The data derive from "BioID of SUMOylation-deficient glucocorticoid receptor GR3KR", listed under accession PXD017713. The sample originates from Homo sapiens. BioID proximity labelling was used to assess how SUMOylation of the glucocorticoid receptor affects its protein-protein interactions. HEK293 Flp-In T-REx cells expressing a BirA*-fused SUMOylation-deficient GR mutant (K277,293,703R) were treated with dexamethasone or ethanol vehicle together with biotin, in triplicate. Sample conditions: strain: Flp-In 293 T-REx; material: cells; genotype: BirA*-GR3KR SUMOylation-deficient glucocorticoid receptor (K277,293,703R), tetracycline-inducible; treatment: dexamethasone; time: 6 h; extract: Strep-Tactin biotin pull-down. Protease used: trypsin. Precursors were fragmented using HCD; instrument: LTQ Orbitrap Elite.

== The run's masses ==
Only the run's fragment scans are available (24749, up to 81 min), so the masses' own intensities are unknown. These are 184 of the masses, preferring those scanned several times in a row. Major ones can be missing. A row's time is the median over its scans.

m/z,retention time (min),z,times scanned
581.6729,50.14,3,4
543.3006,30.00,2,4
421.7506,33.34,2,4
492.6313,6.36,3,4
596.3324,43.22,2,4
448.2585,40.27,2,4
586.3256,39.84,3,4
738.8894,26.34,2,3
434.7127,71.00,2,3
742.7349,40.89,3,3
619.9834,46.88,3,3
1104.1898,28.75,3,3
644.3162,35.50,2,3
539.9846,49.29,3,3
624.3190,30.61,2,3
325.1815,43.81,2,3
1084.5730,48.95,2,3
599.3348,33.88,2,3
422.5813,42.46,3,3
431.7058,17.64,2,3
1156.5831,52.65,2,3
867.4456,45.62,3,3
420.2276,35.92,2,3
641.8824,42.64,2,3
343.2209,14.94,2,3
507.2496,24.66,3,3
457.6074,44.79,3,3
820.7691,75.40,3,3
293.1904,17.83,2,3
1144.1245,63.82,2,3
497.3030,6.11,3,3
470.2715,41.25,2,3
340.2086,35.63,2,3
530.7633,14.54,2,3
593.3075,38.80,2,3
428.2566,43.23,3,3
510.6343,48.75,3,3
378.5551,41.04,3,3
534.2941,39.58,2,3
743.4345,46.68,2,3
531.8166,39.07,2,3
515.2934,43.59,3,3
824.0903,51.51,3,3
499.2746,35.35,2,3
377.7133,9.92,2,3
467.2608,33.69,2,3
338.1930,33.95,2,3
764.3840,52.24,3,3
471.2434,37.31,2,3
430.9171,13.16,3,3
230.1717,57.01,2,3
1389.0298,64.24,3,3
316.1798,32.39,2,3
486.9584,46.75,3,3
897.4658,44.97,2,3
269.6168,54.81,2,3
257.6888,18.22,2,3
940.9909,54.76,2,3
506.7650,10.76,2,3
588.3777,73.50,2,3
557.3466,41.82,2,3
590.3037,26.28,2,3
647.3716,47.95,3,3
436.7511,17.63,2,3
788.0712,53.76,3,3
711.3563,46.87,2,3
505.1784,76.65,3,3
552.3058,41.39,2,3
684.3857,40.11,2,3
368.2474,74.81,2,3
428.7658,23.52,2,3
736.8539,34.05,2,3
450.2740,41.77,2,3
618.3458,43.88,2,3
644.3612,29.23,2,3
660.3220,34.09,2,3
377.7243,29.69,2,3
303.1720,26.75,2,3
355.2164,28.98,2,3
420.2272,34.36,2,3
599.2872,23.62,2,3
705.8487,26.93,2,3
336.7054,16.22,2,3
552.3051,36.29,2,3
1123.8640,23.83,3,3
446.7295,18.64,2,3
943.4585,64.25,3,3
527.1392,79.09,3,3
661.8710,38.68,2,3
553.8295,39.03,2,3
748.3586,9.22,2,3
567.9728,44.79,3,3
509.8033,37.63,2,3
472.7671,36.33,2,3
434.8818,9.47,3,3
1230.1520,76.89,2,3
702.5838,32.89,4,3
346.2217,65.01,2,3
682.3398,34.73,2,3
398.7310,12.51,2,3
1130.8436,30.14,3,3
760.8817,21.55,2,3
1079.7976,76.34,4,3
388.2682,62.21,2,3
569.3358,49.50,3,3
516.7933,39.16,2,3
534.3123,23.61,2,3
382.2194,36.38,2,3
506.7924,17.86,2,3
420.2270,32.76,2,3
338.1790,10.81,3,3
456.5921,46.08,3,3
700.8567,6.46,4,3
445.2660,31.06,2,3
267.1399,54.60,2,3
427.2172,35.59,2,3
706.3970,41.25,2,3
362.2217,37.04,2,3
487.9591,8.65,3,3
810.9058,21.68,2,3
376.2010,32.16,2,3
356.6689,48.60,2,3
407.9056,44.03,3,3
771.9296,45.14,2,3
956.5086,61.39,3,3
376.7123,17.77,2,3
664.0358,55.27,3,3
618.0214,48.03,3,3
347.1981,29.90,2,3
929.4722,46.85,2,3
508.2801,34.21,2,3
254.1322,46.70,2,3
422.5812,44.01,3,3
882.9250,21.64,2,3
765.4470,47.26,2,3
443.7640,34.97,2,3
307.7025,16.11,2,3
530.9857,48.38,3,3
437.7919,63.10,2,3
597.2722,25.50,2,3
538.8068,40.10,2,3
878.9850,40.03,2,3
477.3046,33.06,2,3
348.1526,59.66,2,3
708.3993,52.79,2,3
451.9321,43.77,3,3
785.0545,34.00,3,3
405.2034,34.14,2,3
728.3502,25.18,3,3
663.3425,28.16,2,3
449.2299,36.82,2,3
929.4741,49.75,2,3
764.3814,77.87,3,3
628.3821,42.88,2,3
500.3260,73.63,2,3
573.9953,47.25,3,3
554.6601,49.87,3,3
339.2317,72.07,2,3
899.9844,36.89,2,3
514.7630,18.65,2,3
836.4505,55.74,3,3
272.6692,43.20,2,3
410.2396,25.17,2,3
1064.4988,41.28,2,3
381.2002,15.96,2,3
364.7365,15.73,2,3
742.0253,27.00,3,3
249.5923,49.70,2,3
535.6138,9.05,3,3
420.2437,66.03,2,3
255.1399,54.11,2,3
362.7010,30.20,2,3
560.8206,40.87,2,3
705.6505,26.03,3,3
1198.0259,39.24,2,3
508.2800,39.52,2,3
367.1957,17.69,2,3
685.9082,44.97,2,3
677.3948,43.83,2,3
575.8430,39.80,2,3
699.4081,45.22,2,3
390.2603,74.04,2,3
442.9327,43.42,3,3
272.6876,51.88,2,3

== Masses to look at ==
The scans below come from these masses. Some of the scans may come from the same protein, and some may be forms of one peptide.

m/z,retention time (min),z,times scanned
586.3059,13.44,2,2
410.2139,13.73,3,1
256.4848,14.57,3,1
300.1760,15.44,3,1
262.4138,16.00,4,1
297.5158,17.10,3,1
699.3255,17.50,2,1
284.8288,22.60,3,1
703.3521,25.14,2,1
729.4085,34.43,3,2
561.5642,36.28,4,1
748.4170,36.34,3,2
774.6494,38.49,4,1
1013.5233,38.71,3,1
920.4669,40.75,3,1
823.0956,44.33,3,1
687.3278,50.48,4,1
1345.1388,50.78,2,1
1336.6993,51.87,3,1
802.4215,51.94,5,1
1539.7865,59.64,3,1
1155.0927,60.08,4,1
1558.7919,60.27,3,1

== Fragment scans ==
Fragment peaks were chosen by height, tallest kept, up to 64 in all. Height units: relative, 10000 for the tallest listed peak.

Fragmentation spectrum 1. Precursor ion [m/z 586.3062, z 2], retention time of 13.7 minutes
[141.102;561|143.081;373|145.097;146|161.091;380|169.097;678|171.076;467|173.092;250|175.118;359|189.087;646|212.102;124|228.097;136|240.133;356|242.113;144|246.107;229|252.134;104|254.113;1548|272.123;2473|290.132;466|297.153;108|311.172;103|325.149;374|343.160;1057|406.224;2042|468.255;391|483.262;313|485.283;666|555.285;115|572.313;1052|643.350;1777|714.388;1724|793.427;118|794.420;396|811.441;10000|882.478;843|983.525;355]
Fragment annotation:
m/z 175.118: y_1 +R
m/z 485.283: y_4 +PNV
m/z 572.313: y_5 +S
m/z 643.350: y_6 +A
m/z 714.388: y_7 +A
m/z 811.441: y_8 +P
m/z 406.224: y_8^2
m/z 882.478: y_9 +A
m/z 983.525: y_10 +T
m/z 189.087: b_2 +TS
m/z 290.132: b_3 +T
m/z 468.255: y_4-NH3
m/z 555.285: y_5-NH3
m/z 793.427: y_8-H2O
m/z 794.420: y_8-NH3
m/z 483.262: y_10-H2O^2
m/z 171.076: b_2-H2O
m/z 272.123: b_3-H2O
m/z 343.160: b_4-H2O
m/z 161.091: a_2
m/z 141.102: internal AP-CO
m/z 143.081: internal AA
m/z 145.097: internal TA-CO
m/z 169.097: internal AP
m/z 173.092: internal TA
m/z 212.102: internal PN
m/z 240.133: internal APA
m/z 311.172: internal PNV
Ranking:
#1 TSTAPAASPNVR, probability 99%
From: Pyruvate carboxylase, mitochondrial (PC, P11498)

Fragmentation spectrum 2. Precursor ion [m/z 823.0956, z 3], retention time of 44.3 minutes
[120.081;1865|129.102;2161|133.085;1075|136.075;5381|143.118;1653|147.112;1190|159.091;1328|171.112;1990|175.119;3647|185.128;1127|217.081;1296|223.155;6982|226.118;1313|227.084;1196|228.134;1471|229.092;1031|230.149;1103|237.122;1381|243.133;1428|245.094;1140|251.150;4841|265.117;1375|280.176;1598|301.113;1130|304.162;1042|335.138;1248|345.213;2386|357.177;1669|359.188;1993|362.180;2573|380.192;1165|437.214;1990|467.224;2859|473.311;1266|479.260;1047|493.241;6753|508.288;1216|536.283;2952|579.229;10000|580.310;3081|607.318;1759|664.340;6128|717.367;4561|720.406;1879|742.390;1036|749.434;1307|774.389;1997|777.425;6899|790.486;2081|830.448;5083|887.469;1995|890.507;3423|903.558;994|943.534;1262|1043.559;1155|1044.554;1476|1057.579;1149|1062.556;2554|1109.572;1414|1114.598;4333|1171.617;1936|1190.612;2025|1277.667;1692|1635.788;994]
Fragment annotation:
m/z 175.119: y_1 +R
m/z 304.162: y_2 +E
m/z 467.224: y_3 +Y
m/z 580.310: y_4 +L
m/z 717.367: y_5 +H
m/z 359.188: y_5^2
m/z 830.448: y_6 +L
m/z 943.534: y_7 +I
m/z 1057.579: y_8 +N
m/z 1114.598: y_9 +G
m/z 1277.667: y_10 +Y
m/z 251.150: b_2 +HI
m/z 437.214: b_3 +E[+57.0215]
m/z 536.283: b_4 +V
m/z 664.340: b_5 +Q
m/z 777.425: b_6 +I
m/z 890.507: b_7 +L
m/z 1062.556: b_9 +GD
m/z 1190.612: b_10 +Q
m/z 1044.554: b_9-H2O
m/z 223.155: a_2
m/z 508.288: a_4
m/z 749.434: a_6
m/z 143.118: internal LG-CO
m/z 171.112: internal LG
m/z 228.134: internal VQ
m/z 301.113: internal GDQ
m/z 136.075: imm(Y)
Ranking:
#1 HIE[+57.0215]VQILGDQYGNILHLYER, probability 35%
#2 HIEVQILGD[+57.0215]QYGNILHLYER, probability 15%
From: Pyruvate carboxylase, mitochondrial (PC, P11498), if the peptide is right

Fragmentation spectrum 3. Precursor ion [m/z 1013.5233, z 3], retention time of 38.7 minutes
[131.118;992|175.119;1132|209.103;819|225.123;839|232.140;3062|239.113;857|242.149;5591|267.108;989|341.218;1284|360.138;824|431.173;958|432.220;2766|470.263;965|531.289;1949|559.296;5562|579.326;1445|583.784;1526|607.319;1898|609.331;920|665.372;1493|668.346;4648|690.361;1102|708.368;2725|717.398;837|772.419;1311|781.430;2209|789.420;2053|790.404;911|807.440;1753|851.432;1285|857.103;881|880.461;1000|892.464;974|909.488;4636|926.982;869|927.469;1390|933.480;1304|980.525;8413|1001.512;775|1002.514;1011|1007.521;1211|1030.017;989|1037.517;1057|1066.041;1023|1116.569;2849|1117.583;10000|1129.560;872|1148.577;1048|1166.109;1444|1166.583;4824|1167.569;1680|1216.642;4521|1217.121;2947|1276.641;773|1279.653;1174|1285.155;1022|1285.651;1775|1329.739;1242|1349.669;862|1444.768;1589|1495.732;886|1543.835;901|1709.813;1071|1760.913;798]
Fragment annotation:
m/z 175.119: y_1 +R
m/z 232.140: y_2 +G
m/z 432.220: y_4 +AE
m/z 531.289: y_5 +V
m/z 668.346: y_6 +H
m/z 781.430: y_7 +I
m/z 909.488: y_8 +Q
m/z 980.525: y_9 +A
m/z 1117.583: y_10 +H
m/z 559.296: y_10^2
m/z 1216.642: y_11 +V
m/z 1329.739: y_12 +L
m/z 665.372: y_12^2
m/z 1444.768: y_13 +D
m/z 1543.835: y_14 +V
m/z 772.419: y_14^2
m/z 880.461: y_16^2 +TD
m/z 1001.512: y_18^2 +EI
m/z 1066.041: y_19^2 +E
m/z 1116.569: y_20^2 +T
m/z 1166.109: y_21^2 +V
m/z 1285.155: y_23^2 +HT
m/z 1349.669: y_24^2 +E
m/z 242.149: b_2 +LQ
m/z 341.218: b_3 +V
m/z 470.263: b_4 +E
m/z 607.319: b_5 +H
m/z 708.368: b_6 +T
m/z 807.440: b_7 +V
m/z 1037.517: b_9 +TE
m/z 583.784: b_10^2 +E
m/z 1279.653: b_11 +I
m/z 1495.732: b_13 +TD
m/z 1709.813: b_15 +VD
m/z 1030.017: b_18^2 +LVH
m/z 1129.560: b_20^2 +AQ
m/z 892.464: y_8-NH3
m/z 1276.641: y_23-NH3^2
m/z 225.123: b_2-NH3
m/z 690.361: b_6-H2O
m/z 789.420: b_7-H2O
m/z 790.404: b_7-NH3
m/z 579.326: a_5
m/z 1007.521: precursor-H2O^3
m/z 209.103: internal HA
m/z 239.113: internal HT
m/z 267.108: internal EH
m/z 360.138: internal TEE
m/z 1285.651: y_23^2+i
Ranking:
#1 LQVEHTVTEEITDVDLVHAQIHVAEGR, probability 99%
From: Pyruvate carboxylase, mitochondrial (PC, P11498)

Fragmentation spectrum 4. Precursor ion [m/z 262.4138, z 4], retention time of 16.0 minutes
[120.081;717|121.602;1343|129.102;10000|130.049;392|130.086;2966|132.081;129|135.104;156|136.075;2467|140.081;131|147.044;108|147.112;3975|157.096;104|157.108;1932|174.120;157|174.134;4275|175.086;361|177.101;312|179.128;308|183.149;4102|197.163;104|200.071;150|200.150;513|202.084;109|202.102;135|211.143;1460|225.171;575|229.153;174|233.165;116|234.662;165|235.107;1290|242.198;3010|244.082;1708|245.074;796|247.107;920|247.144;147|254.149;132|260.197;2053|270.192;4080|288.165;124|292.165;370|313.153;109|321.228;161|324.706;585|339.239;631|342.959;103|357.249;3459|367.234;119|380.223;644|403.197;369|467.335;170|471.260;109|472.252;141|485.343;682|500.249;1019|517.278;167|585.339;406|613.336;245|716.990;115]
Fragment annotation:
m/z 147.112: y_1 +K
m/z 260.197: y_2 +I
m/z 357.249: y_3 +P
m/z 179.128: y_3^2
m/z 485.343: y_4 +K
m/z 324.706: y_5^2 +Y
m/z 270.192: b_2 +RL
m/z 129.102: y_1-H2O
m/z 130.086: y_1-NH3
m/z 339.239: y_3-H2O
m/z 467.335: y_4-H2O
m/z 234.662: y_4-NH3^2
m/z 380.223: y_6-H2O^2
m/z 242.198: a_2
m/z 136.075: imm(Y)
Ranking:
#1 RLEYKPIK, probability 99%
From: Pyruvate carboxylase, mitochondrial (PC, P11498)

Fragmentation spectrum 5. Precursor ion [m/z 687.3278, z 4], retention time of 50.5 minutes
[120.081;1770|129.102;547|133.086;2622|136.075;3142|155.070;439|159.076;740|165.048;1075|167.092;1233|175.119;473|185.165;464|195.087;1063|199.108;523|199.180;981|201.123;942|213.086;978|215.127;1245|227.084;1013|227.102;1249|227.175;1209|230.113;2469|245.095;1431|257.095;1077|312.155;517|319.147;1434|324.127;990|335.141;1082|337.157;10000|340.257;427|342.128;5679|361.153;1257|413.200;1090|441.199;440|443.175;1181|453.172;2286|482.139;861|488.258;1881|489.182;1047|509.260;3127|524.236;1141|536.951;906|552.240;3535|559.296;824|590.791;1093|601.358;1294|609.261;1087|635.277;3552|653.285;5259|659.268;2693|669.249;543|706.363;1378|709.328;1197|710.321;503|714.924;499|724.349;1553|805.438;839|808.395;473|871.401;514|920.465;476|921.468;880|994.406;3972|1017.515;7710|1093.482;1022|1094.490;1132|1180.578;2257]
Fragment annotation:
m/z 488.258: y_3 +H[+57.0215]FK
m/z 559.296: y_4 +A
m/z 706.363: y_5 +F
m/z 805.438: y_6 +V
m/z 920.465: y_7 +D
m/z 1017.515: y_8 +P
m/z 509.260: y_8^2
m/z 1180.578: y_9 +Y
m/z 590.791: y_9^2
m/z 808.395: y_21^3
m/z 195.087: b_2 +HG
m/z 324.127: b_3 +E
m/z 453.172: b_4 +E
m/z 552.240: b_5 +V
m/z 653.285: b_6 +T
m/z 994.406: b_9 +PED
m/z 1093.482: b_10 +V
m/z 1094.490: b_20^2
m/z 129.102: y_1-H2O
m/z 635.277: b_6-H2O
m/z 709.328: b_14-H2O^2
m/z 167.092: a_2
m/z 159.076: internal SA
m/z 199.108: internal TP
m/z 201.123: internal VT
m/z 213.086: internal PD
m/z 227.102: internal PE
m/z 230.113: internal SAA
m/z 312.155: internal PDV
m/z 342.128: internal PED
m/z 361.153: internal SAAM
m/z 441.199: internal PEDV
m/z 443.175: internal TPED
m/z 120.081: imm(F)
m/z 136.075: imm(Y)
Ranking:
#1 HGEEVTPEDVLSAAMYPDVFAH[+57.0215]FK, probability 75%
From: Pyruvate carboxylase, mitochondrial (PC, P11498), if the peptide is right

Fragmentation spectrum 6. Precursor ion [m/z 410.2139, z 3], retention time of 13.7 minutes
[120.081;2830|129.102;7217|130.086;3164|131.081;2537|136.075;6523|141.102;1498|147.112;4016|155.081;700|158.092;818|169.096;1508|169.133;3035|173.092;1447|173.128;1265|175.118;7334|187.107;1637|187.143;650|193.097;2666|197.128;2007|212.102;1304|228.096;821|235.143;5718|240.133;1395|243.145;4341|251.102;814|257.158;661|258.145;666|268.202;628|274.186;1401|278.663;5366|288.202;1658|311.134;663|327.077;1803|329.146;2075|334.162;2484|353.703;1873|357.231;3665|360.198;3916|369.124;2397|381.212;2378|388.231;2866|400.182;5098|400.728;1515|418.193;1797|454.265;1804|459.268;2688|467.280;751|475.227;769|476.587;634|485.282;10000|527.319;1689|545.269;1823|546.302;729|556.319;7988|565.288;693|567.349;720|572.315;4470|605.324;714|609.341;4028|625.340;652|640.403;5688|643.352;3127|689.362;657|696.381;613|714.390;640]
Against scan 1, the neutral mass is about 57.02 Da heavier. The peaks in common include scan 1's y_1, y_4, y_5, y_6 and y_7.
Fragment annotation:
m/z 175.118: y_1 +R
m/z 274.186: y_2 +V
m/z 388.231: y_3 +N
m/z 485.282: y_4 +P
m/z 243.145: y_4^2
m/z 572.315: y_5 +S
m/z 643.352: y_6 +A
m/z 714.390: y_7 +A
m/z 418.193: b_4
m/z 158.092: y_1-NH3
m/z 257.158: y_2-NH3
m/z 625.340: y_6-H2O
m/z 696.381: y_7-H2O
m/z 228.096: b_2-H2O
m/z 329.146: b_3-H2O
m/z 400.182: b_4-H2O
m/z 131.081: a_1
m/z 240.133: internal APA
Ranking:
#1 [+57.0215]-TSTAPAASPNVR, probability 70%
From: Pyruvate carboxylase, mitochondrial (PC, P11498), if the peptide is right

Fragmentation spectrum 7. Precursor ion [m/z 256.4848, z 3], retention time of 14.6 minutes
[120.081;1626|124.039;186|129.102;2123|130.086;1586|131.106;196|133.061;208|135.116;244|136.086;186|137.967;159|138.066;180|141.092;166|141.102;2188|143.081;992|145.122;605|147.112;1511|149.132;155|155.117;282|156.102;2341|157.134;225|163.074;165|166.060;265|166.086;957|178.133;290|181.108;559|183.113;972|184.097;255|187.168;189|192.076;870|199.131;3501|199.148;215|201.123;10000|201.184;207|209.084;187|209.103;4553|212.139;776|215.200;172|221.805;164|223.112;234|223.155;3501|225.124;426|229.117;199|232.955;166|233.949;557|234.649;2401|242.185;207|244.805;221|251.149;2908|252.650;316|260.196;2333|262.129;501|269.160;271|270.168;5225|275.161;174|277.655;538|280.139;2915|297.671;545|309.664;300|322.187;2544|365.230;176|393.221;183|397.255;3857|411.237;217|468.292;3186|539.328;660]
Fragment annotation:
m/z 147.112: y_1 +K
m/z 260.196: y_2 +I
m/z 397.255: y_3 +H
m/z 199.131: y_3^2
m/z 468.292: y_4 +A
m/z 234.649: y_4^2
m/z 539.328: y_5 +A
m/z 270.168: y_5^2
m/z 229.117: b_2 +DI
m/z 129.102: y_1-H2O
m/z 130.086: y_1-NH3
m/z 242.185: y_2-H2O
m/z 201.123: a_2
m/z 143.081: internal AA
m/z 181.108: internal AH-CO
m/z 209.103: internal AH
m/z 223.155: internal HI-CO
m/z 251.149: internal HI
m/z 280.139: internal AAH
m/z 322.187: internal AHI
m/z 393.221: internal IAAH
Ranking:
#1 DIAAHIK, probability 99%
From: Dynein light chain 1, cytoplasmic (DYNLL1, P63167)

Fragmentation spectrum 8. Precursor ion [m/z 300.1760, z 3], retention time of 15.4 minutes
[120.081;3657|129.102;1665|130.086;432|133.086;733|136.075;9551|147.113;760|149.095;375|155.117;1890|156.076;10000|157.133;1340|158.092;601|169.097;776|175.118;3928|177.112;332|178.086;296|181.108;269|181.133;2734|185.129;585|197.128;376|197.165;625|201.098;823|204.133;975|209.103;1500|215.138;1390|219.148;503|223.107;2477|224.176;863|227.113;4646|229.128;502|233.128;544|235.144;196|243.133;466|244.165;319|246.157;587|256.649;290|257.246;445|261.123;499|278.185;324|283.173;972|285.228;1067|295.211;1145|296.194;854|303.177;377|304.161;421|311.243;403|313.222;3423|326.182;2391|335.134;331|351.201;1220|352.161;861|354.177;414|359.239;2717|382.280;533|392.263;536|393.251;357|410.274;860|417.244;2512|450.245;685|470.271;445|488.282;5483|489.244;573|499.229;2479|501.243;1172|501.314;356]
Fragment annotation:
m/z 156.076: y_1 +H
m/z 227.113: y_2 +A
m/z 326.182: y_3 +V
m/z 489.244: y_4 +Y
m/z 313.222: b_3 +KIA
m/z 410.274: b_4 +P
m/z 209.103: y_2-H2O
m/z 224.176: b_2-H2O
m/z 295.211: b_3-H2O
m/z 296.194: b_3-NH3
m/z 392.263: b_4-H2O
m/z 393.251: b_4-NH3
m/z 197.128: b_4-NH3^2
m/z 285.228: a_3
m/z 382.280: a_4
m/z 157.133: internal IA-CO
m/z 169.097: internal AP
m/z 185.129: internal IA
m/z 233.128: internal PY-CO
m/z 261.123: internal PY
m/z 136.075: imm(Y)
Ranking:
#1 KIAPYVAH, probability 99%
From: Pyruvate carboxylase, mitochondrial (PC, P11498)

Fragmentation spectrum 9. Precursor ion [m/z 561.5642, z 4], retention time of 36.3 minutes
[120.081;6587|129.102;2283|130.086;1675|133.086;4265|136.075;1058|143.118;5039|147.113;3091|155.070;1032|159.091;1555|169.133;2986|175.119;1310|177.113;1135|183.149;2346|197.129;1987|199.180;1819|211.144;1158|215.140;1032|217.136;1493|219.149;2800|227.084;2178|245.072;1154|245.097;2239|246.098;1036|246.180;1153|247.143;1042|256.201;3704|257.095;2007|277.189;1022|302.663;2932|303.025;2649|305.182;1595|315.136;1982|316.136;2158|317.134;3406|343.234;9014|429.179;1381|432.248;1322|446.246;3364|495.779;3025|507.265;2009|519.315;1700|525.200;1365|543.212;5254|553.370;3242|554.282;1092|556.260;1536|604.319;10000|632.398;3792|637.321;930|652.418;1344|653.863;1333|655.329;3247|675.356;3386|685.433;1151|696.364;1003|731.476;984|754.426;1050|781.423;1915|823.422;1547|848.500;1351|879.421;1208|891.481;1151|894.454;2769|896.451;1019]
Fragment annotation:
m/z 147.113: y_1 +K
m/z 246.180: y_2 +V
m/z 343.234: y_3 +P
m/z 553.370: y_5 +PI
m/z 277.189: y_5^2
m/z 754.426: b_6
m/z 891.481: b_7 +H
m/z 446.246: b_7^2
m/z 495.779: b_8^2 +V
m/z 696.364: b_12^2
m/z 129.102: y_1-H2O
m/z 130.086: y_1-NH3
m/z 199.180: a_2
m/z 136.075: imm(Y)
Ranking:
#1 LLH[+57.0215]YLGHVMVNGPTTPIPVK, probability 20%
#2 [+57.0215]-LLHYLGHVMVNGPTTPIPVK, probability 10%
From: Pyruvate carboxylase, mitochondrial (PC, P11498), if the peptide is right

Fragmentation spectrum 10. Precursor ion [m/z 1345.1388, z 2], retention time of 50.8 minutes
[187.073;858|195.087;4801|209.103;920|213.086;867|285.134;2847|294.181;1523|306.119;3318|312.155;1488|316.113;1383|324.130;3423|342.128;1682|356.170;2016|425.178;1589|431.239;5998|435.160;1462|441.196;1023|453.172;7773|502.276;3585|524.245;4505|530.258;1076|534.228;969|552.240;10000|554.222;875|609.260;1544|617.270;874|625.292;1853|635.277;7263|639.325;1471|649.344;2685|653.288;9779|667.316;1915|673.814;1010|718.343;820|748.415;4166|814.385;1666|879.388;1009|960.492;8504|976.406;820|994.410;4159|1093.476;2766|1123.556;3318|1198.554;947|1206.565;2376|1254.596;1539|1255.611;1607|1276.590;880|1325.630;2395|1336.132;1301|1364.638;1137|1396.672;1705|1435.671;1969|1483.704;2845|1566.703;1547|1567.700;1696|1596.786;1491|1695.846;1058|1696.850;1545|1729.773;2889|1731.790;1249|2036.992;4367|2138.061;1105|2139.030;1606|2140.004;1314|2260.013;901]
Fragment annotation:
m/z 294.181: y_2 +FK
m/z 431.239: y_3 +H
m/z 502.276: y_4 +A
m/z 649.344: y_5 +F
m/z 748.415: y_6 +V
m/z 960.492: y_8 +PD
m/z 1123.556: y_9 +Y
m/z 1254.596: y_10 +M
m/z 1325.630: y_11 +A
m/z 1396.672: y_12 +A
m/z 1483.704: y_13 +S
m/z 1596.786: y_14 +L
m/z 1695.846: y_15 +V
m/z 2036.992: y_18 +PED
m/z 195.087: b_2 +HG
m/z 324.130: b_3 +E
m/z 453.172: b_4 +E
m/z 552.240: b_5 +V
m/z 653.288: b_6 +T
m/z 879.388: b_8 +PE
m/z 994.410: b_9 +D
m/z 1093.476: b_10 +V
m/z 1206.565: b_11 +L
m/z 1364.638: b_13 +SA
m/z 1435.671: b_14 +A
m/z 718.343: b_14^2
m/z 1566.703: b_15 +M
m/z 1729.773: b_16 +Y
m/z 1198.554: b_22^2
m/z 306.119: b_3-H2O
m/z 435.160: b_4-H2O
m/z 534.228: b_5-H2O
m/z 635.277: b_6-H2O
m/z 976.406: b_9-H2O
m/z 673.814: b_13-H2O^2
m/z 425.178: a_4
m/z 524.245: a_5
m/z 625.292: a_6
m/z 1336.132: precursor-H2O^2
m/z 209.103: internal AH
m/z 213.086: internal PD
m/z 285.134: internal HF
m/z 312.155: internal PDV
m/z 316.113: internal GEE
m/z 342.128: internal PED
m/z 356.170: internal FAH
m/z 441.196: internal PEDV
m/z 530.258: internal PDVFA
m/z 667.316: internal PDVFAH
m/z 1567.700: b_15+i
m/z 1696.850: y_15+i
Ranking:
#1 HGEEVTPEDVLSAAMYPDVFAHFK, probability 99%
From: Pyruvate carboxylase, mitochondrial (PC, P11498)

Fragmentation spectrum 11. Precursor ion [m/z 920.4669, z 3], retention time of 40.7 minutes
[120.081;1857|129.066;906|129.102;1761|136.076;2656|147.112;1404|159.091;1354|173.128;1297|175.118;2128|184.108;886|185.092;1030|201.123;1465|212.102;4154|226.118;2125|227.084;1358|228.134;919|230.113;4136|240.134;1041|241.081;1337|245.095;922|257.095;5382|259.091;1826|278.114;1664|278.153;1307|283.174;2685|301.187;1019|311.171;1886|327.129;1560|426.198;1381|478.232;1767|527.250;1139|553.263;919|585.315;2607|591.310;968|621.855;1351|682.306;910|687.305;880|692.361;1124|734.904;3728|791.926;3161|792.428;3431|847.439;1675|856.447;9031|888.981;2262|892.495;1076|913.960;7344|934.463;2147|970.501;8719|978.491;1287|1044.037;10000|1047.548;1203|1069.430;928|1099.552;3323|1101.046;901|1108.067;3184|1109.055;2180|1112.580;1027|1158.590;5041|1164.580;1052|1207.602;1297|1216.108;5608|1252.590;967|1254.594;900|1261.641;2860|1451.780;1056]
Fragment annotation:
m/z 175.118: y_1 +R
m/z 585.315: y_5
m/z 621.855: y_10^2
m/z 734.904: y_12^2 +PE
m/z 791.926: y_13^2 +N
m/z 856.447: y_14^2 +E
m/z 913.960: y_15^2 +D
m/z 970.501: y_16^2 +I
m/z 1044.037: y_17^2 +F
m/z 1108.067: y_18^2 +Q
m/z 1158.590: y_19^2 +T
m/z 1216.108: y_20^2 +D
m/z 129.066: b_2 +AG
m/z 230.113: b_3 +T
m/z 1451.780: y_12-NH3
m/z 847.439: y_14-H2O^2
m/z 1099.552: y_18-NH3^2
m/z 212.102: b_3-H2O
m/z 311.171: b_4-H2O
m/z 426.198: b_5-H2O
m/z 527.250: b_6-H2O
m/z 173.128: internal TV-CO
m/z 201.123: internal TV
m/z 120.081: imm(F)
m/z 792.428: y_13^2+i
Ranking:
#1 AGTVDTQFIDENPELFQLRPAQNR, probability 99%
From: Pyruvate carboxylase, mitochondrial (PC, P11498)

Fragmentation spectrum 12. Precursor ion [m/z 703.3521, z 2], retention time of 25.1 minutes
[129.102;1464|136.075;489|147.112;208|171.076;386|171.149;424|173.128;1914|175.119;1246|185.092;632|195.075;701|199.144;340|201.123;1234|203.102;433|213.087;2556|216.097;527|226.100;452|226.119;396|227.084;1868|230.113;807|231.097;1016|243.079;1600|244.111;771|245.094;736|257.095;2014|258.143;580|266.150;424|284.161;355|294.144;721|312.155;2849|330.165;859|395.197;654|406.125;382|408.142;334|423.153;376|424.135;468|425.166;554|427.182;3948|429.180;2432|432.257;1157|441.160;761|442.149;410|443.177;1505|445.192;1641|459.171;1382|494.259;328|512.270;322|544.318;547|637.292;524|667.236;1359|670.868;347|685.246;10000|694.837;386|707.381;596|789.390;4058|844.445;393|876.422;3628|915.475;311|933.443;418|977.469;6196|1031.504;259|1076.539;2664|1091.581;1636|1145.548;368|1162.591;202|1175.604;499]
Fragment annotation:
m/z 175.119: y_1 +R
m/z 432.257: y_4 +GTV
m/z 789.390: y_7 +PME
m/z 395.197: y_7^2
m/z 876.422: y_8 +S
m/z 977.469: y_9 +T
m/z 1076.539: y_10 +V
m/z 1175.604: y_11 +V
m/z 231.097: b_2 +ET
m/z 330.165: b_3 +V
m/z 213.087: b_2-H2O
m/z 312.155: b_3-H2O
m/z 512.270: b_5-H2O
m/z 203.102: a_2
m/z 694.837: precursor-NH3^2
m/z 258.143: internal GTV
Ranking:
#1 ETVVTSPMEGTVR, probability 99%
From: Pyruvate carboxylase, mitochondrial (PC, P11498)

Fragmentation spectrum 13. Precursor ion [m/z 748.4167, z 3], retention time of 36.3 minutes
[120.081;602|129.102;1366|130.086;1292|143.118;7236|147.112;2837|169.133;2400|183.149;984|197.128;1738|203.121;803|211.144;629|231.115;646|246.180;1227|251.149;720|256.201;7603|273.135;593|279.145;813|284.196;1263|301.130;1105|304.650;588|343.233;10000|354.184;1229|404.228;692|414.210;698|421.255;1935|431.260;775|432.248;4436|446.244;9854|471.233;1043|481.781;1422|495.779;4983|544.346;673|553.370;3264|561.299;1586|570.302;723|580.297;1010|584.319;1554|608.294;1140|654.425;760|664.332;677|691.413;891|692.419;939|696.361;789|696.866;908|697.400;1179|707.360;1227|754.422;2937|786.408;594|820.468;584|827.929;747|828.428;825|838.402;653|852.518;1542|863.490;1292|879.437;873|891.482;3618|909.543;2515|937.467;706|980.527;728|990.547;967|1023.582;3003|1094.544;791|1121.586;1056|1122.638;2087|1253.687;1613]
Fragment annotation:
m/z 147.112: y_1 +K
m/z 246.180: y_2 +V
m/z 343.233: y_3 +P
m/z 553.370: y_5 +PI
m/z 852.518: y_8 +PTT
m/z 909.543: y_9 +G
m/z 1023.582: y_10 +N
m/z 1253.687: y_12 +MV
m/z 980.527: y_18^2
m/z 284.196: b_2 +[+57.0215]-LL
m/z 421.255: b_3 +H
m/z 584.319: b_4 +Y
m/z 697.400: b_5 +L
m/z 754.422: b_6 +G
m/z 891.482: b_7 +H
m/z 446.244: b_7^2
m/z 990.547: b_8 +V
m/z 495.779: b_8^2
m/z 1121.586: b_9 +M
m/z 561.299: b_9^2
m/z 696.361: b_12^2 +VNG
m/z 129.102: y_1-H2O
m/z 130.086: y_1-NH3
m/z 786.408: b_14-H2O^2
m/z 143.118: a_1
m/z 256.201: a_2
m/z 863.490: a_7
m/z 169.133: internal PV-CO
m/z 183.149: internal PI-CO
m/z 197.128: internal PV
m/z 203.121: internal VM-CO
m/z 211.144: internal PI
m/z 231.115: internal VM
m/z 251.149: internal LH
m/z 273.135: internal HY-CO
m/z 301.130: internal HY
m/z 414.210: internal LHY
m/z 471.233: internal HYLG
m/z 696.866: b_12^2+i
Ranking:
#1 [+57.0215]-LLHYLGHVMVNGPTTPIPVK, probability 65%
From: Pyruvate carboxylase, mitochondrial (PC, P11498), if the peptide is right

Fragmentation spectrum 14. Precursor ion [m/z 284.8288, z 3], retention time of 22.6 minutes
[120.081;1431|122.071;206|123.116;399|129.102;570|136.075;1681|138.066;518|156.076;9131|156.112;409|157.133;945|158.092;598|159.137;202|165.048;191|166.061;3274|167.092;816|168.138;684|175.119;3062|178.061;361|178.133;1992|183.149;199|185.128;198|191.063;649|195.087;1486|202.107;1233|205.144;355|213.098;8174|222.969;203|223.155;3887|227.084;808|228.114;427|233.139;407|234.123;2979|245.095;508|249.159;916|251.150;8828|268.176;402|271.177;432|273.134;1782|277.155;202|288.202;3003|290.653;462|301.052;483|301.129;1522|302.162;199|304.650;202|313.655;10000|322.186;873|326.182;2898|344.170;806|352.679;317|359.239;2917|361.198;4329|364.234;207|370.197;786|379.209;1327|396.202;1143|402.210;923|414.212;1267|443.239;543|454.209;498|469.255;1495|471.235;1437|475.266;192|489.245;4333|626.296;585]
Fragment annotation:
m/z 156.076: y_1 +H
m/z 213.098: y_2 +G
m/z 326.182: y_3 +L
m/z 489.245: y_4 +Y
m/z 313.655: y_5^2 +H
m/z 370.197: y_6^2 +L
m/z 364.234: b_3 +LLH
m/z 138.066: y_1-H2O
m/z 195.087: y_2-H2O
m/z 471.235: y_4-H2O
m/z 414.212: internal LHY
m/z 136.075: imm(Y)
Ranking:
#1 LLHYLGH, probability 99%
From: Pyruvate carboxylase, mitochondrial (PC, P11498)

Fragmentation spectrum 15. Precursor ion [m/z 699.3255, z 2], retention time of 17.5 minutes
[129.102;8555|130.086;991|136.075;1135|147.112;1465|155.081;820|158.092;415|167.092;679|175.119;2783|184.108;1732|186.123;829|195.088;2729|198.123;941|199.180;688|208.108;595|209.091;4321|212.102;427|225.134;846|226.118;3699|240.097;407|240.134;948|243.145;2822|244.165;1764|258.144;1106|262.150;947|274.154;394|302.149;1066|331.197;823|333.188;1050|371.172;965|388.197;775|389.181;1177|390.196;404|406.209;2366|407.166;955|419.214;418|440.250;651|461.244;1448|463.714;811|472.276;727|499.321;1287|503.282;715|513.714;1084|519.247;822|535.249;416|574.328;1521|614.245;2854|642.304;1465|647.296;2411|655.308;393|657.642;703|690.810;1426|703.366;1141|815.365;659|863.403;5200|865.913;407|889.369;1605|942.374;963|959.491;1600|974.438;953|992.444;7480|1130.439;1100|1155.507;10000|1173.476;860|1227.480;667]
Fragment annotation:
m/z 175.119: y_1 +R
m/z 262.150: y_2 +S
m/z 333.188: y_3 +A
m/z 461.244: y_4 +Q
m/z 574.328: y_5 +I
m/z 703.366: y_6 +E
m/z 863.403: y_7 +C[+57.0215]
m/z 992.444: y_8 +E
m/z 1155.507: y_9 +Y
m/z 642.304: y_10^2 +K
m/z 243.145: b_2 +NK
m/z 406.209: b_3 +Y
m/z 535.249: b_4 +E
m/z 158.092: y_1-NH3
m/z 974.438: y_8-H2O
m/z 225.134: b_2-H2O
m/z 226.118: b_2-NH3
m/z 388.197: b_3-H2O
m/z 389.181: b_3-NH3
m/z 690.810: precursor-NH3^2
m/z 136.075: imm(Y)
Ranking:
#1 NKYEC[+57.0215]EIQASR, probability 99%
From: Breast cancer metastasis-suppressor 1-like protein (BRMS1L, Q5PSV4)

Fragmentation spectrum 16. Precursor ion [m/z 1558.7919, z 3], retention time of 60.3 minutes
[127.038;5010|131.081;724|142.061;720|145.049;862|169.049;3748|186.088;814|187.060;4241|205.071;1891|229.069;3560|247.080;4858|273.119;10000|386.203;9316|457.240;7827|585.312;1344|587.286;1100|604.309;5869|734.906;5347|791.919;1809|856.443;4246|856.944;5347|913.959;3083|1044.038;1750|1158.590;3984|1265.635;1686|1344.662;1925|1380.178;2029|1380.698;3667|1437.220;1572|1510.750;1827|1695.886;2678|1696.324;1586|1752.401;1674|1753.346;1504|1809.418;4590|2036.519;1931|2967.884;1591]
Fragment annotation:
m/z 585.312: y_5
m/z 734.906: y_12^2
m/z 791.919: y_13^2 +N
m/z 856.443: y_14^2 +E
m/z 913.959: y_15^2 +D
m/z 1044.038: y_17^2 +FI
m/z 1158.590: y_19^2 +TQ
m/z 1265.635: y_21^2 +VD
m/z 1344.662: y_23^2 +GT
m/z 1380.178: y_24^2 +A
m/z 273.119: b_2 +[+57.0215]-TN
m/z 386.203: b_3 +I
m/z 457.240: b_4 +A
m/z 604.309: b_5 +F
m/z 587.286: b_5-NH3
m/z 1510.750: b_13-NH3
m/z 2036.519: b_35-H2O^2
m/z 131.081: a_1
m/z 856.944: y_14^2+i
Ranking:
#1 [+57.0215]-TNIAFLQNVLNNQQFLAGTVDTQFIDENPELFQLRPAQNR, probability 40%
From: Pyruvate carboxylase, mitochondrial (PC, P11498), if the peptide is right

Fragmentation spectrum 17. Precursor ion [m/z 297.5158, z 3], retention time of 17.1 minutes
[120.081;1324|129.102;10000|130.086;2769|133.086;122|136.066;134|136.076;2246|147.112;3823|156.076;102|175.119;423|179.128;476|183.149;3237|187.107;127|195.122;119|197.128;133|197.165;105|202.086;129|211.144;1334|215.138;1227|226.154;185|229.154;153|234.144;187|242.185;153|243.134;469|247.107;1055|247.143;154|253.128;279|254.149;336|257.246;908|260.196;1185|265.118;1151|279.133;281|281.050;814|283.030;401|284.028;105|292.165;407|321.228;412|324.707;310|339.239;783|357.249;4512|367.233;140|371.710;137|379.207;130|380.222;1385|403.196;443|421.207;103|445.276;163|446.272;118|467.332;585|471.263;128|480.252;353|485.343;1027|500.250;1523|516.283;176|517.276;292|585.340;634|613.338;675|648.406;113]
Compared with scan 4, this peptide measures about 156.10 Da lighter. The peaks in common include scan 4's y_1, y_2, y_3, y_3^2, y_4 and y_5^2.
Fragment annotation:
m/z 147.112: y_1 +K
m/z 260.196: y_2 +I
m/z 357.249: y_3 +P
m/z 179.128: y_3^2
m/z 485.343: y_4 +K
m/z 648.406: y_5 +Y
m/z 324.707: y_5^2
m/z 243.134: b_2 +LE
m/z 129.102: y_1-H2O
m/z 130.086: y_1-NH3
m/z 242.185: y_2-H2O
m/z 339.239: y_3-H2O
m/z 467.332: y_4-H2O
m/z 380.222: y_6-H2O^2
m/z 516.283: b_4-H2O
m/z 613.338: b_5-H2O
m/z 215.138: a_2
m/z 183.149: internal PI-CO
m/z 211.144: internal PI
m/z 226.154: internal KP
m/z 292.165: internal YK
m/z 403.196: internal EYK-H2O
m/z 421.207: internal EYK
m/z 136.076: imm(Y)
Ranking:
#1 LEYKPIK, probability 99%
From: Pyruvate carboxylase, mitochondrial (PC, P11498)

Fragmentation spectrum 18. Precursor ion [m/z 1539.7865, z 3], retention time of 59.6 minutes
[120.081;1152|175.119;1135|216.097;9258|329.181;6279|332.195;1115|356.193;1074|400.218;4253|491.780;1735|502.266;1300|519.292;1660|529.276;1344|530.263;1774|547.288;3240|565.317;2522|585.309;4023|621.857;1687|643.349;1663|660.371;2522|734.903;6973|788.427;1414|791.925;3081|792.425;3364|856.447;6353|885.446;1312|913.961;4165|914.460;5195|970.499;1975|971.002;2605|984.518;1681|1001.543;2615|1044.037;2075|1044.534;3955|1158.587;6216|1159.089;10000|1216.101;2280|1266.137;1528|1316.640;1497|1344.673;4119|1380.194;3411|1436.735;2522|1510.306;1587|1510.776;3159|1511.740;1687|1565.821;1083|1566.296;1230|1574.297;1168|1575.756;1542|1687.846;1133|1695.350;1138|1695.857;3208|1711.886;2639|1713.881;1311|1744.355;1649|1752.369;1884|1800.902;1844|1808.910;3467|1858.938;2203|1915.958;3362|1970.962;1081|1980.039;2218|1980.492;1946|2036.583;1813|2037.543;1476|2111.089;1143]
Compared with scan 11, the neutral mass is about 1857.96 Da heavier. Shared peaks include that scan's y_12^2, y_13^2, y_14^2, y_15^2, y_16^2, y_17^2, y_19^2 and y_20^2.
Fragment annotation:
m/z 175.119: y_1 +R
m/z 585.309: y_5
m/z 491.780: y_8^2 +QLR
m/z 565.317: y_9^2 +F
m/z 621.857: y_10^2 +L
m/z 734.903: y_12^2 +PE
m/z 791.925: y_13^2 +N
m/z 1711.886: y_14 +E
m/z 856.447: y_14^2
m/z 913.961: y_15^2 +D
m/z 970.499: y_16^2 +I
m/z 1044.037: y_17^2 +F
m/z 1158.587: y_19^2 +TQ
m/z 1216.101: y_20^2 +D
m/z 1344.673: y_23^2 +GTV
m/z 1380.194: y_24^2 +A
m/z 1436.735: y_25^2 +L
m/z 1574.297: y_27^2 +QF
m/z 1695.350: y_29^2 +NQ
m/z 1752.369: y_30^2 +N
m/z 1808.910: y_31^2 +L
m/z 216.097: b_2 +TN
m/z 329.181: b_3 +I
m/z 400.218: b_4 +A
m/z 547.288: b_5 +F
m/z 660.371: b_6 +L
m/z 788.427: b_7 +Q
m/z 1001.543: b_9 +NV
m/z 1565.821: y_13-NH3
m/z 529.276: b_5-H2O
m/z 530.263: b_5-NH3
m/z 643.349: b_6-NH3
m/z 885.446: b_8-NH3
m/z 984.518: b_9-NH3
m/z 519.292: a_5
m/z 332.195: internal IAF
m/z 356.193: internal LQN
m/z 120.081: imm(F)
m/z 792.425: y_13^2+i
m/z 914.460: y_15^2+i
m/z 971.002: y_16^2+i
m/z 1044.534: y_17^2+i
m/z 1159.089: y_19^2+i
m/z 1695.857: y_29^2+i
Ranking:
#1 TNIAFLQNVLNNQQFLAGTVDTQFIDENPELFQLRPAQNR, probability 99%
From: Pyruvate carboxylase, mitochondrial (PC, P11498)

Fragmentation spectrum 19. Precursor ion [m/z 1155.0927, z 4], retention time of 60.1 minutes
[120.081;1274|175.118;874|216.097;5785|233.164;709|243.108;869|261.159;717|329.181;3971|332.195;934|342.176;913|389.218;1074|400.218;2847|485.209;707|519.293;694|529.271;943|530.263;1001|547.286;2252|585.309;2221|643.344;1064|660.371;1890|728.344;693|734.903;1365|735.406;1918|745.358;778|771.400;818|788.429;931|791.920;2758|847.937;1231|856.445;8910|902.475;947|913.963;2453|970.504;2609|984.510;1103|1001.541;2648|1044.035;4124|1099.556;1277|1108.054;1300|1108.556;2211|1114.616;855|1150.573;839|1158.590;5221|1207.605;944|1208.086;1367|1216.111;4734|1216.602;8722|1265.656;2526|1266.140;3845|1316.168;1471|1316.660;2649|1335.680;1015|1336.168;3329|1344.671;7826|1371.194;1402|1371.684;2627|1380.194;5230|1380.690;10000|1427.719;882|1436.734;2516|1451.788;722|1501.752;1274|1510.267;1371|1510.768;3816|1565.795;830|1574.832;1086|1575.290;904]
Same neutral mass as scan 18, at another charge and at about the same time. Shared peaks include scan 18's y_15^2, y_16^2, y_17^2, y_19^2, y_20^2, y_23^2, y_24^2 and y_25^2.
Fragment annotation:
m/z 175.118: y_1 +R
m/z 585.309: y_5
m/z 734.903: y_12^2
m/z 791.920: y_13^2 +N
m/z 856.445: y_14^2 +E
m/z 913.963: y_15^2 +D
m/z 970.504: y_16^2 +I
m/z 1044.035: y_17^2 +F
m/z 1108.054: y_18^2 +Q
m/z 1158.590: y_19^2 +T
m/z 1216.111: y_20^2 +D
m/z 1316.168: y_22^2 +TV
m/z 1344.671: y_23^2 +G
m/z 1380.194: y_24^2 +A
m/z 1436.734: y_25^2 +L
m/z 1510.267: y_26^2 +F
m/z 216.097: b_2 +TN
m/z 329.181: b_3 +I
m/z 400.218: b_4 +A
m/z 547.286: b_5 +F
m/z 660.371: b_6 +L
m/z 788.429: b_7 +Q
m/z 902.475: b_8 +N
m/z 1001.541: b_9 +V
m/z 1114.616: b_10 +L
m/z 1451.788: y_12-NH3
m/z 847.937: y_14-NH3^2
m/z 1099.556: y_18-NH3^2
m/z 1335.680: y_23-H2O^2
m/z 1336.168: y_23-NH3^2
m/z 1371.194: y_24-H2O^2
m/z 1371.684: y_24-NH3^2
m/z 1427.719: y_25-H2O^2
m/z 1501.752: y_26-NH3^2
m/z 529.271: b_5-H2O
m/z 530.263: b_5-NH3
m/z 643.344: b_6-NH3
m/z 771.400: b_7-NH3
m/z 984.510: b_9-NH3
m/z 519.293: a_5
m/z 233.164: internal FL-CO
m/z 243.108: internal QN
m/z 261.159: internal FL
m/z 332.195: internal IAF
m/z 342.176: internal QNV
m/z 389.218: internal FLQ
m/z 485.209: internal NNQQ
m/z 120.081: imm(F)
m/z 735.406: y_12^2+i
m/z 1108.556: y_18^2+i
m/z 1316.660: y_22^2+i
m/z 1380.690: y_24^2+i
m/z 1510.768: y_26^2+i
Ranking:
#1 TNIAFLQNVLNNQQFLAGTVDTQFIDENPELFQLRPAQNR, probability 99%
From: Pyruvate carboxylase, mitochondrial (PC, P11498)

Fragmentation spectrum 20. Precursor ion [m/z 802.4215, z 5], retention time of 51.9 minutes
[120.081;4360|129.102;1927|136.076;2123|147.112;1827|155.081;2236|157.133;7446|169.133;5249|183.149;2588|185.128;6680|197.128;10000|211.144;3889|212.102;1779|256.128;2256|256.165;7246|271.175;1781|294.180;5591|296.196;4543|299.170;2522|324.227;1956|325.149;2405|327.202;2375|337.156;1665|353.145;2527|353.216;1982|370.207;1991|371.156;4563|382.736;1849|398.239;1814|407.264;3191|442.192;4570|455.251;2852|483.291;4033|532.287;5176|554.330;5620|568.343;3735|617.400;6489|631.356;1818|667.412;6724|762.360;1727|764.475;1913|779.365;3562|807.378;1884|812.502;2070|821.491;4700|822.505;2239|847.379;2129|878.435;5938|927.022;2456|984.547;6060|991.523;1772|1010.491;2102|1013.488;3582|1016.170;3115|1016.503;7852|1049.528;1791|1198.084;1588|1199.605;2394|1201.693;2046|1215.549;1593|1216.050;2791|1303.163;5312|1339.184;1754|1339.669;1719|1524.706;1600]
Fragment annotation:
m/z 147.112: y_1 +K
m/z 294.180: y_2 +F
m/z 407.264: y_3 +I
m/z 617.400: y_5 +PI
m/z 382.736: y_6^2 +F
m/z 821.491: y_7 +G
m/z 984.547: y_8 +Y
m/z 1198.084: y_20^2
m/z 1303.163: y_22^2 +PI
m/z 1016.170: y_27^3
m/z 185.128: b_2 +AI
m/z 256.165: b_3 +A
m/z 568.343: b_7
m/z 667.412: b_8 +V
m/z 129.102: y_1-H2O
m/z 157.133: a_2
m/z 256.128: internal PGT
m/z 296.196: internal VPV
m/z 299.170: internal AAGV
m/z 324.227: internal PII
m/z 327.202: internal AIAA
m/z 353.216: internal GVPV
m/z 371.156: internal PGTD
m/z 442.192: internal PGTDA
m/z 120.081: imm(F)
m/z 136.076: imm(Y)
m/z 1016.503: y_27^3+i
Ranking:
#1 AIAIAAGVPVVPGTDAPITSLH[+57.0215]EAHEFSNTYGFPIIFK, probability 15%
#2 AIAIAAGVPVVPGTDAPITSLHEAH[+57.0215]EFSNTYGFPIIFK, probability 15%
From: Pyruvate carboxylase, mitochondrial (PC, P11498), if the peptide is right

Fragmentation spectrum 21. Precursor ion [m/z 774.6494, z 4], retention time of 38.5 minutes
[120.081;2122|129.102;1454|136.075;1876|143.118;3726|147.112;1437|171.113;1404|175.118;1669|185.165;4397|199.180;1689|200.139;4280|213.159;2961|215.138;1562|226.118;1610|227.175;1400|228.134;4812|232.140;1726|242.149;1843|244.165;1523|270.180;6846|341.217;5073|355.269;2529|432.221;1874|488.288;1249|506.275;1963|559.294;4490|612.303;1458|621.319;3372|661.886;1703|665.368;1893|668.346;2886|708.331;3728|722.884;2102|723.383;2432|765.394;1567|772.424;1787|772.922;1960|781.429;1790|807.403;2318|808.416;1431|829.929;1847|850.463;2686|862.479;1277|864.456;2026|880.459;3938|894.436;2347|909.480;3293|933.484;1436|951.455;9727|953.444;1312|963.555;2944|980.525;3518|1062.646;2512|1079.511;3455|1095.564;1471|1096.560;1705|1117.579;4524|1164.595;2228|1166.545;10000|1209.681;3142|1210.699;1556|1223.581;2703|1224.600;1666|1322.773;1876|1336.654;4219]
Compared with scan 3, the neutral mass is about 57.02 Da heavier. The peaks in common include that scan's y_7, y_8, y_9, y_10, y_10^2, y_12^2, y_14^2 and y_16^2. Moved by the same mass, divided by the ion's charge: that scan's b_6 to 765.394, b_7 to 864.456, b_10^2 to 612.303, b_11 to 1336.654.
Fragment annotation:
m/z 175.118: y_1 +R
m/z 232.140: y_2 +G
m/z 432.221: y_4 +AE
m/z 668.346: y_6 +HV
m/z 781.429: y_7 +I
m/z 909.480: y_8 +Q
m/z 980.525: y_9 +A
m/z 1117.579: y_10 +H
m/z 559.294: y_10^2
m/z 665.368: y_12^2 +LV
m/z 722.884: y_13^2 +D
m/z 772.424: y_14^2 +V
m/z 829.929: y_15^2 +D
m/z 880.459: y_16^2 +T
m/z 242.149: b_2 +LQ
m/z 341.217: b_3 +V
m/z 765.394: b_6 +EH[+57.0215]T
m/z 864.456: b_7 +V
m/z 1223.581: b_10 +TEE
m/z 612.303: b_10^2
m/z 1336.654: b_11 +I
m/z 723.383: y_13^2+i
m/z 772.922: y_14^2+i
Ranking:
#1 LQVEH[+57.0215]TVTEEITDVDLVHAQIHVAEGR, probability 65%
#2 LQVE[+57.0215]HTVTEEITDVDLVHAQIHVAEGR, probability 5%
From: Pyruvate carboxylase, mitochondrial (PC, P11498), if the peptide is right

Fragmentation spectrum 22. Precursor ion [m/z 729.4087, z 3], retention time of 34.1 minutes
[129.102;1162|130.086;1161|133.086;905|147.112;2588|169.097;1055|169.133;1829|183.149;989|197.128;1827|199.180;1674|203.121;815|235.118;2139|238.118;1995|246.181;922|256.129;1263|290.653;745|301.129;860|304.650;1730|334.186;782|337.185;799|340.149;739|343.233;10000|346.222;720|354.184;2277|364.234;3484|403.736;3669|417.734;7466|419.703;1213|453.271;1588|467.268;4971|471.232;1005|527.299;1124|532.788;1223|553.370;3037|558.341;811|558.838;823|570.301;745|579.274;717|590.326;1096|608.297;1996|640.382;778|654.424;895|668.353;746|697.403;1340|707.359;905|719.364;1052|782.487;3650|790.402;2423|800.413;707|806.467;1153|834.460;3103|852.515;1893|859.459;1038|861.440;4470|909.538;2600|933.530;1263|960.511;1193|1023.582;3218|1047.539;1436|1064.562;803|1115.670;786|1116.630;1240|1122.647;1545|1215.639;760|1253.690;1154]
Fragment annotation:
m/z 147.112: y_1 +K
m/z 246.181: y_2 +V
m/z 343.233: y_3 +P
m/z 553.370: y_5 +PI
m/z 852.515: y_8 +PTT
m/z 909.538: y_9 +G
m/z 1023.582: y_10 +N
m/z 1122.647: y_11 +V
m/z 1253.690: y_12 +M
m/z 364.234: b_3 +LLH
m/z 527.299: b_4 +Y
m/z 640.382: b_5 +L
m/z 697.403: b_6 +G
m/z 834.460: b_7 +H
m/z 417.734: b_7^2
m/z 933.530: b_8 +V
m/z 467.268: b_8^2
m/z 1064.562: b_9 +M
m/z 532.788: b_9^2
m/z 129.102: y_1-H2O
m/z 130.086: y_1-NH3
m/z 346.222: b_3-H2O
m/z 199.180: a_2
m/z 806.467: a_7
m/z 169.133: internal PV-CO
m/z 197.128: internal PV
m/z 238.118: internal GPT-H2O
m/z 256.129: internal GPT
m/z 301.129: internal HY
m/z 471.232: internal HYLG
Ranking:
#1 LLHYLGHVMVNGPTTPIPVK, probability 99%
From: Pyruvate carboxylase, mitochondrial (PC, P11498)

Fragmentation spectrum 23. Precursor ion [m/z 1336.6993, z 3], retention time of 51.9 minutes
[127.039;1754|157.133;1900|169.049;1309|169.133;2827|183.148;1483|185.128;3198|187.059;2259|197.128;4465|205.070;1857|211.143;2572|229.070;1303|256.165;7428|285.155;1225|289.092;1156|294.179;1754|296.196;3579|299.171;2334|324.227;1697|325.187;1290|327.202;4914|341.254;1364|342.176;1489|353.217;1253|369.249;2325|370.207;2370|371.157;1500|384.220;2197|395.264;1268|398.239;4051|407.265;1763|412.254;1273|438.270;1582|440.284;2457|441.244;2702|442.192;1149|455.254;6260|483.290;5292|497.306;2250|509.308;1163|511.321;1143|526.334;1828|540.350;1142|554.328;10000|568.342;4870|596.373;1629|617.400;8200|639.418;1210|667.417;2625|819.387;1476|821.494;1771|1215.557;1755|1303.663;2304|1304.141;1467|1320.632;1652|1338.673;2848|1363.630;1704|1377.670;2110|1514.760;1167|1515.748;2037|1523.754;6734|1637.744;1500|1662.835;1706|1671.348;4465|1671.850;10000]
Fragment annotation:
m/z 294.179: y_2 +FK
m/z 407.265: y_3 +I
m/z 617.400: y_5 +PI
m/z 821.494: y_7 +GF
m/z 1338.673: y_23^2
m/z 1523.754: y_27^2
m/z 1671.348: y_30^2 +PVV
m/z 185.128: b_2 +AI
m/z 256.165: b_3 +A
m/z 369.249: b_4 +I
m/z 440.284: b_5 +A
m/z 511.321: b_6 +A
m/z 568.342: b_7 +G
m/z 667.417: b_8 +V
m/z 1514.760: y_27-H2O^2
m/z 1662.835: y_30-NH3^2
m/z 157.133: a_2
m/z 341.254: a_4
m/z 540.350: a_7
m/z 639.418: a_8
m/z 296.196: internal VPV
m/z 299.171: internal AAGV
m/z 324.227: internal PII
m/z 325.187: internal AGVP
m/z 327.202: internal AIAA
m/z 353.217: internal GVPV
m/z 371.157: internal PGTD
m/z 395.264: internal VPVV
m/z 442.192: internal PGTDA
m/z 1671.850: y_30^2+i
Ranking:
#1 AIAIAAGVPVVPGTDAPITSLHEAH[+57.0215]EFSNTYGFPIIFK, probability 15%
#2 AIAIAAGVPVVPGTDAPITSLH[+57.0215]EAHEFSNTYGFPIIFK, probability 15%
From: Pyruvate carboxylase, mitochondrial (PC, P11498), if the peptide is right

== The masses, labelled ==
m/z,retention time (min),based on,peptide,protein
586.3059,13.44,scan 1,TSTAPAASPNVR,PC
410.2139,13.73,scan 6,[+57.0215]-TSTAPAASPNVR (uncertain),"PC, if the peptide is right"
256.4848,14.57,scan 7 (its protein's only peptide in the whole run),DIAAHIK,DYNLL1 (rests on one peptide)
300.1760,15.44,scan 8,KIAPYVAH,PC
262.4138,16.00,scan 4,RLEYKPIK,PC
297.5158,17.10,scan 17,LEYKPIK,PC
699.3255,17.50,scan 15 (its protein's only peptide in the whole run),NKYEC[+57.0215]EIQASR,BRMS1L (rests on one peptide)
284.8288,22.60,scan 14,LLHYLGH,PC
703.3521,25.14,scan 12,ETVVTSPMEGTVR,PC
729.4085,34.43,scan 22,LLHYLGHVMVNGPTTPIPVK,PC
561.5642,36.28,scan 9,LLH[+57.0215]YLGHVMVNGPTTPIPVK (only a guess),"PC, if the peptide is right"
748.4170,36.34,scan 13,[+57.0215]-LLHYLGHVMVNGPTTPIPVK (uncertain),"PC, if the peptide is right"
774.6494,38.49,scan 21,LQVEH[+57.0215]TVTEEITDVDLVHAQIHVAEGR (uncertain),"PC, if the peptide is right"
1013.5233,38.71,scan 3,LQVEHTVTEEITDVDLVHAQIHVAEGR,PC
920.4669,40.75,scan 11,AGTVDTQFIDENPELFQLRPAQNR,PC
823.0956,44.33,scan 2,HIE[+57.0215]VQILGDQYGNILHLYER (only a guess),"PC, if the peptide is right"
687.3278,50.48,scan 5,HGEEVTPEDVLSAAMYPDVFAH[+57.0215]FK (uncertain),"PC, if the peptide is right"
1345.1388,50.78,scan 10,HGEEVTPEDVLSAAMYPDVFAHFK,PC
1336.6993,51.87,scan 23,AIAIAAGVPVVPGTDAPITSLHEAH[+57.0215]EFSNTYGFPIIFK (only a guess),"PC, if the peptide is right"
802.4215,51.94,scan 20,AIAIAAGVPVVPGTDAPITSLH[+57.0215]EAHEFSNTYGFPIIFK (only a guess),"PC, if the peptide is right"
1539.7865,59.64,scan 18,TNIAFLQNVLNNQQFLAGTVDTQFIDENPELFQLRPAQNR,PC
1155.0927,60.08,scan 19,TNIAFLQNVLNNQQFLAGTVDTQFIDENPELFQLRPAQNR,PC
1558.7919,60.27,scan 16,[+57.0215]-TNIAFLQNVLNNQQFLAGTVDTQFIDENPELFQLRPAQNR (only a guess),"PC, if the peptide is right"

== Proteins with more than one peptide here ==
- Scans 1, 3, 4, 8, 10, 11, 12, 14, 17, 18, 19 and 22: 11 peptides of Pyruvate carboxylase, mitochondrial (PC, P11498). These scans cover residues 19-38, 329-355, 457-496, 500-519, 589-596, 998-1021 and 1146-1158 of its 1178 residues. Scans 2, 5, 6, 9, 13, 16, 20, 21 and 23 may belong here too.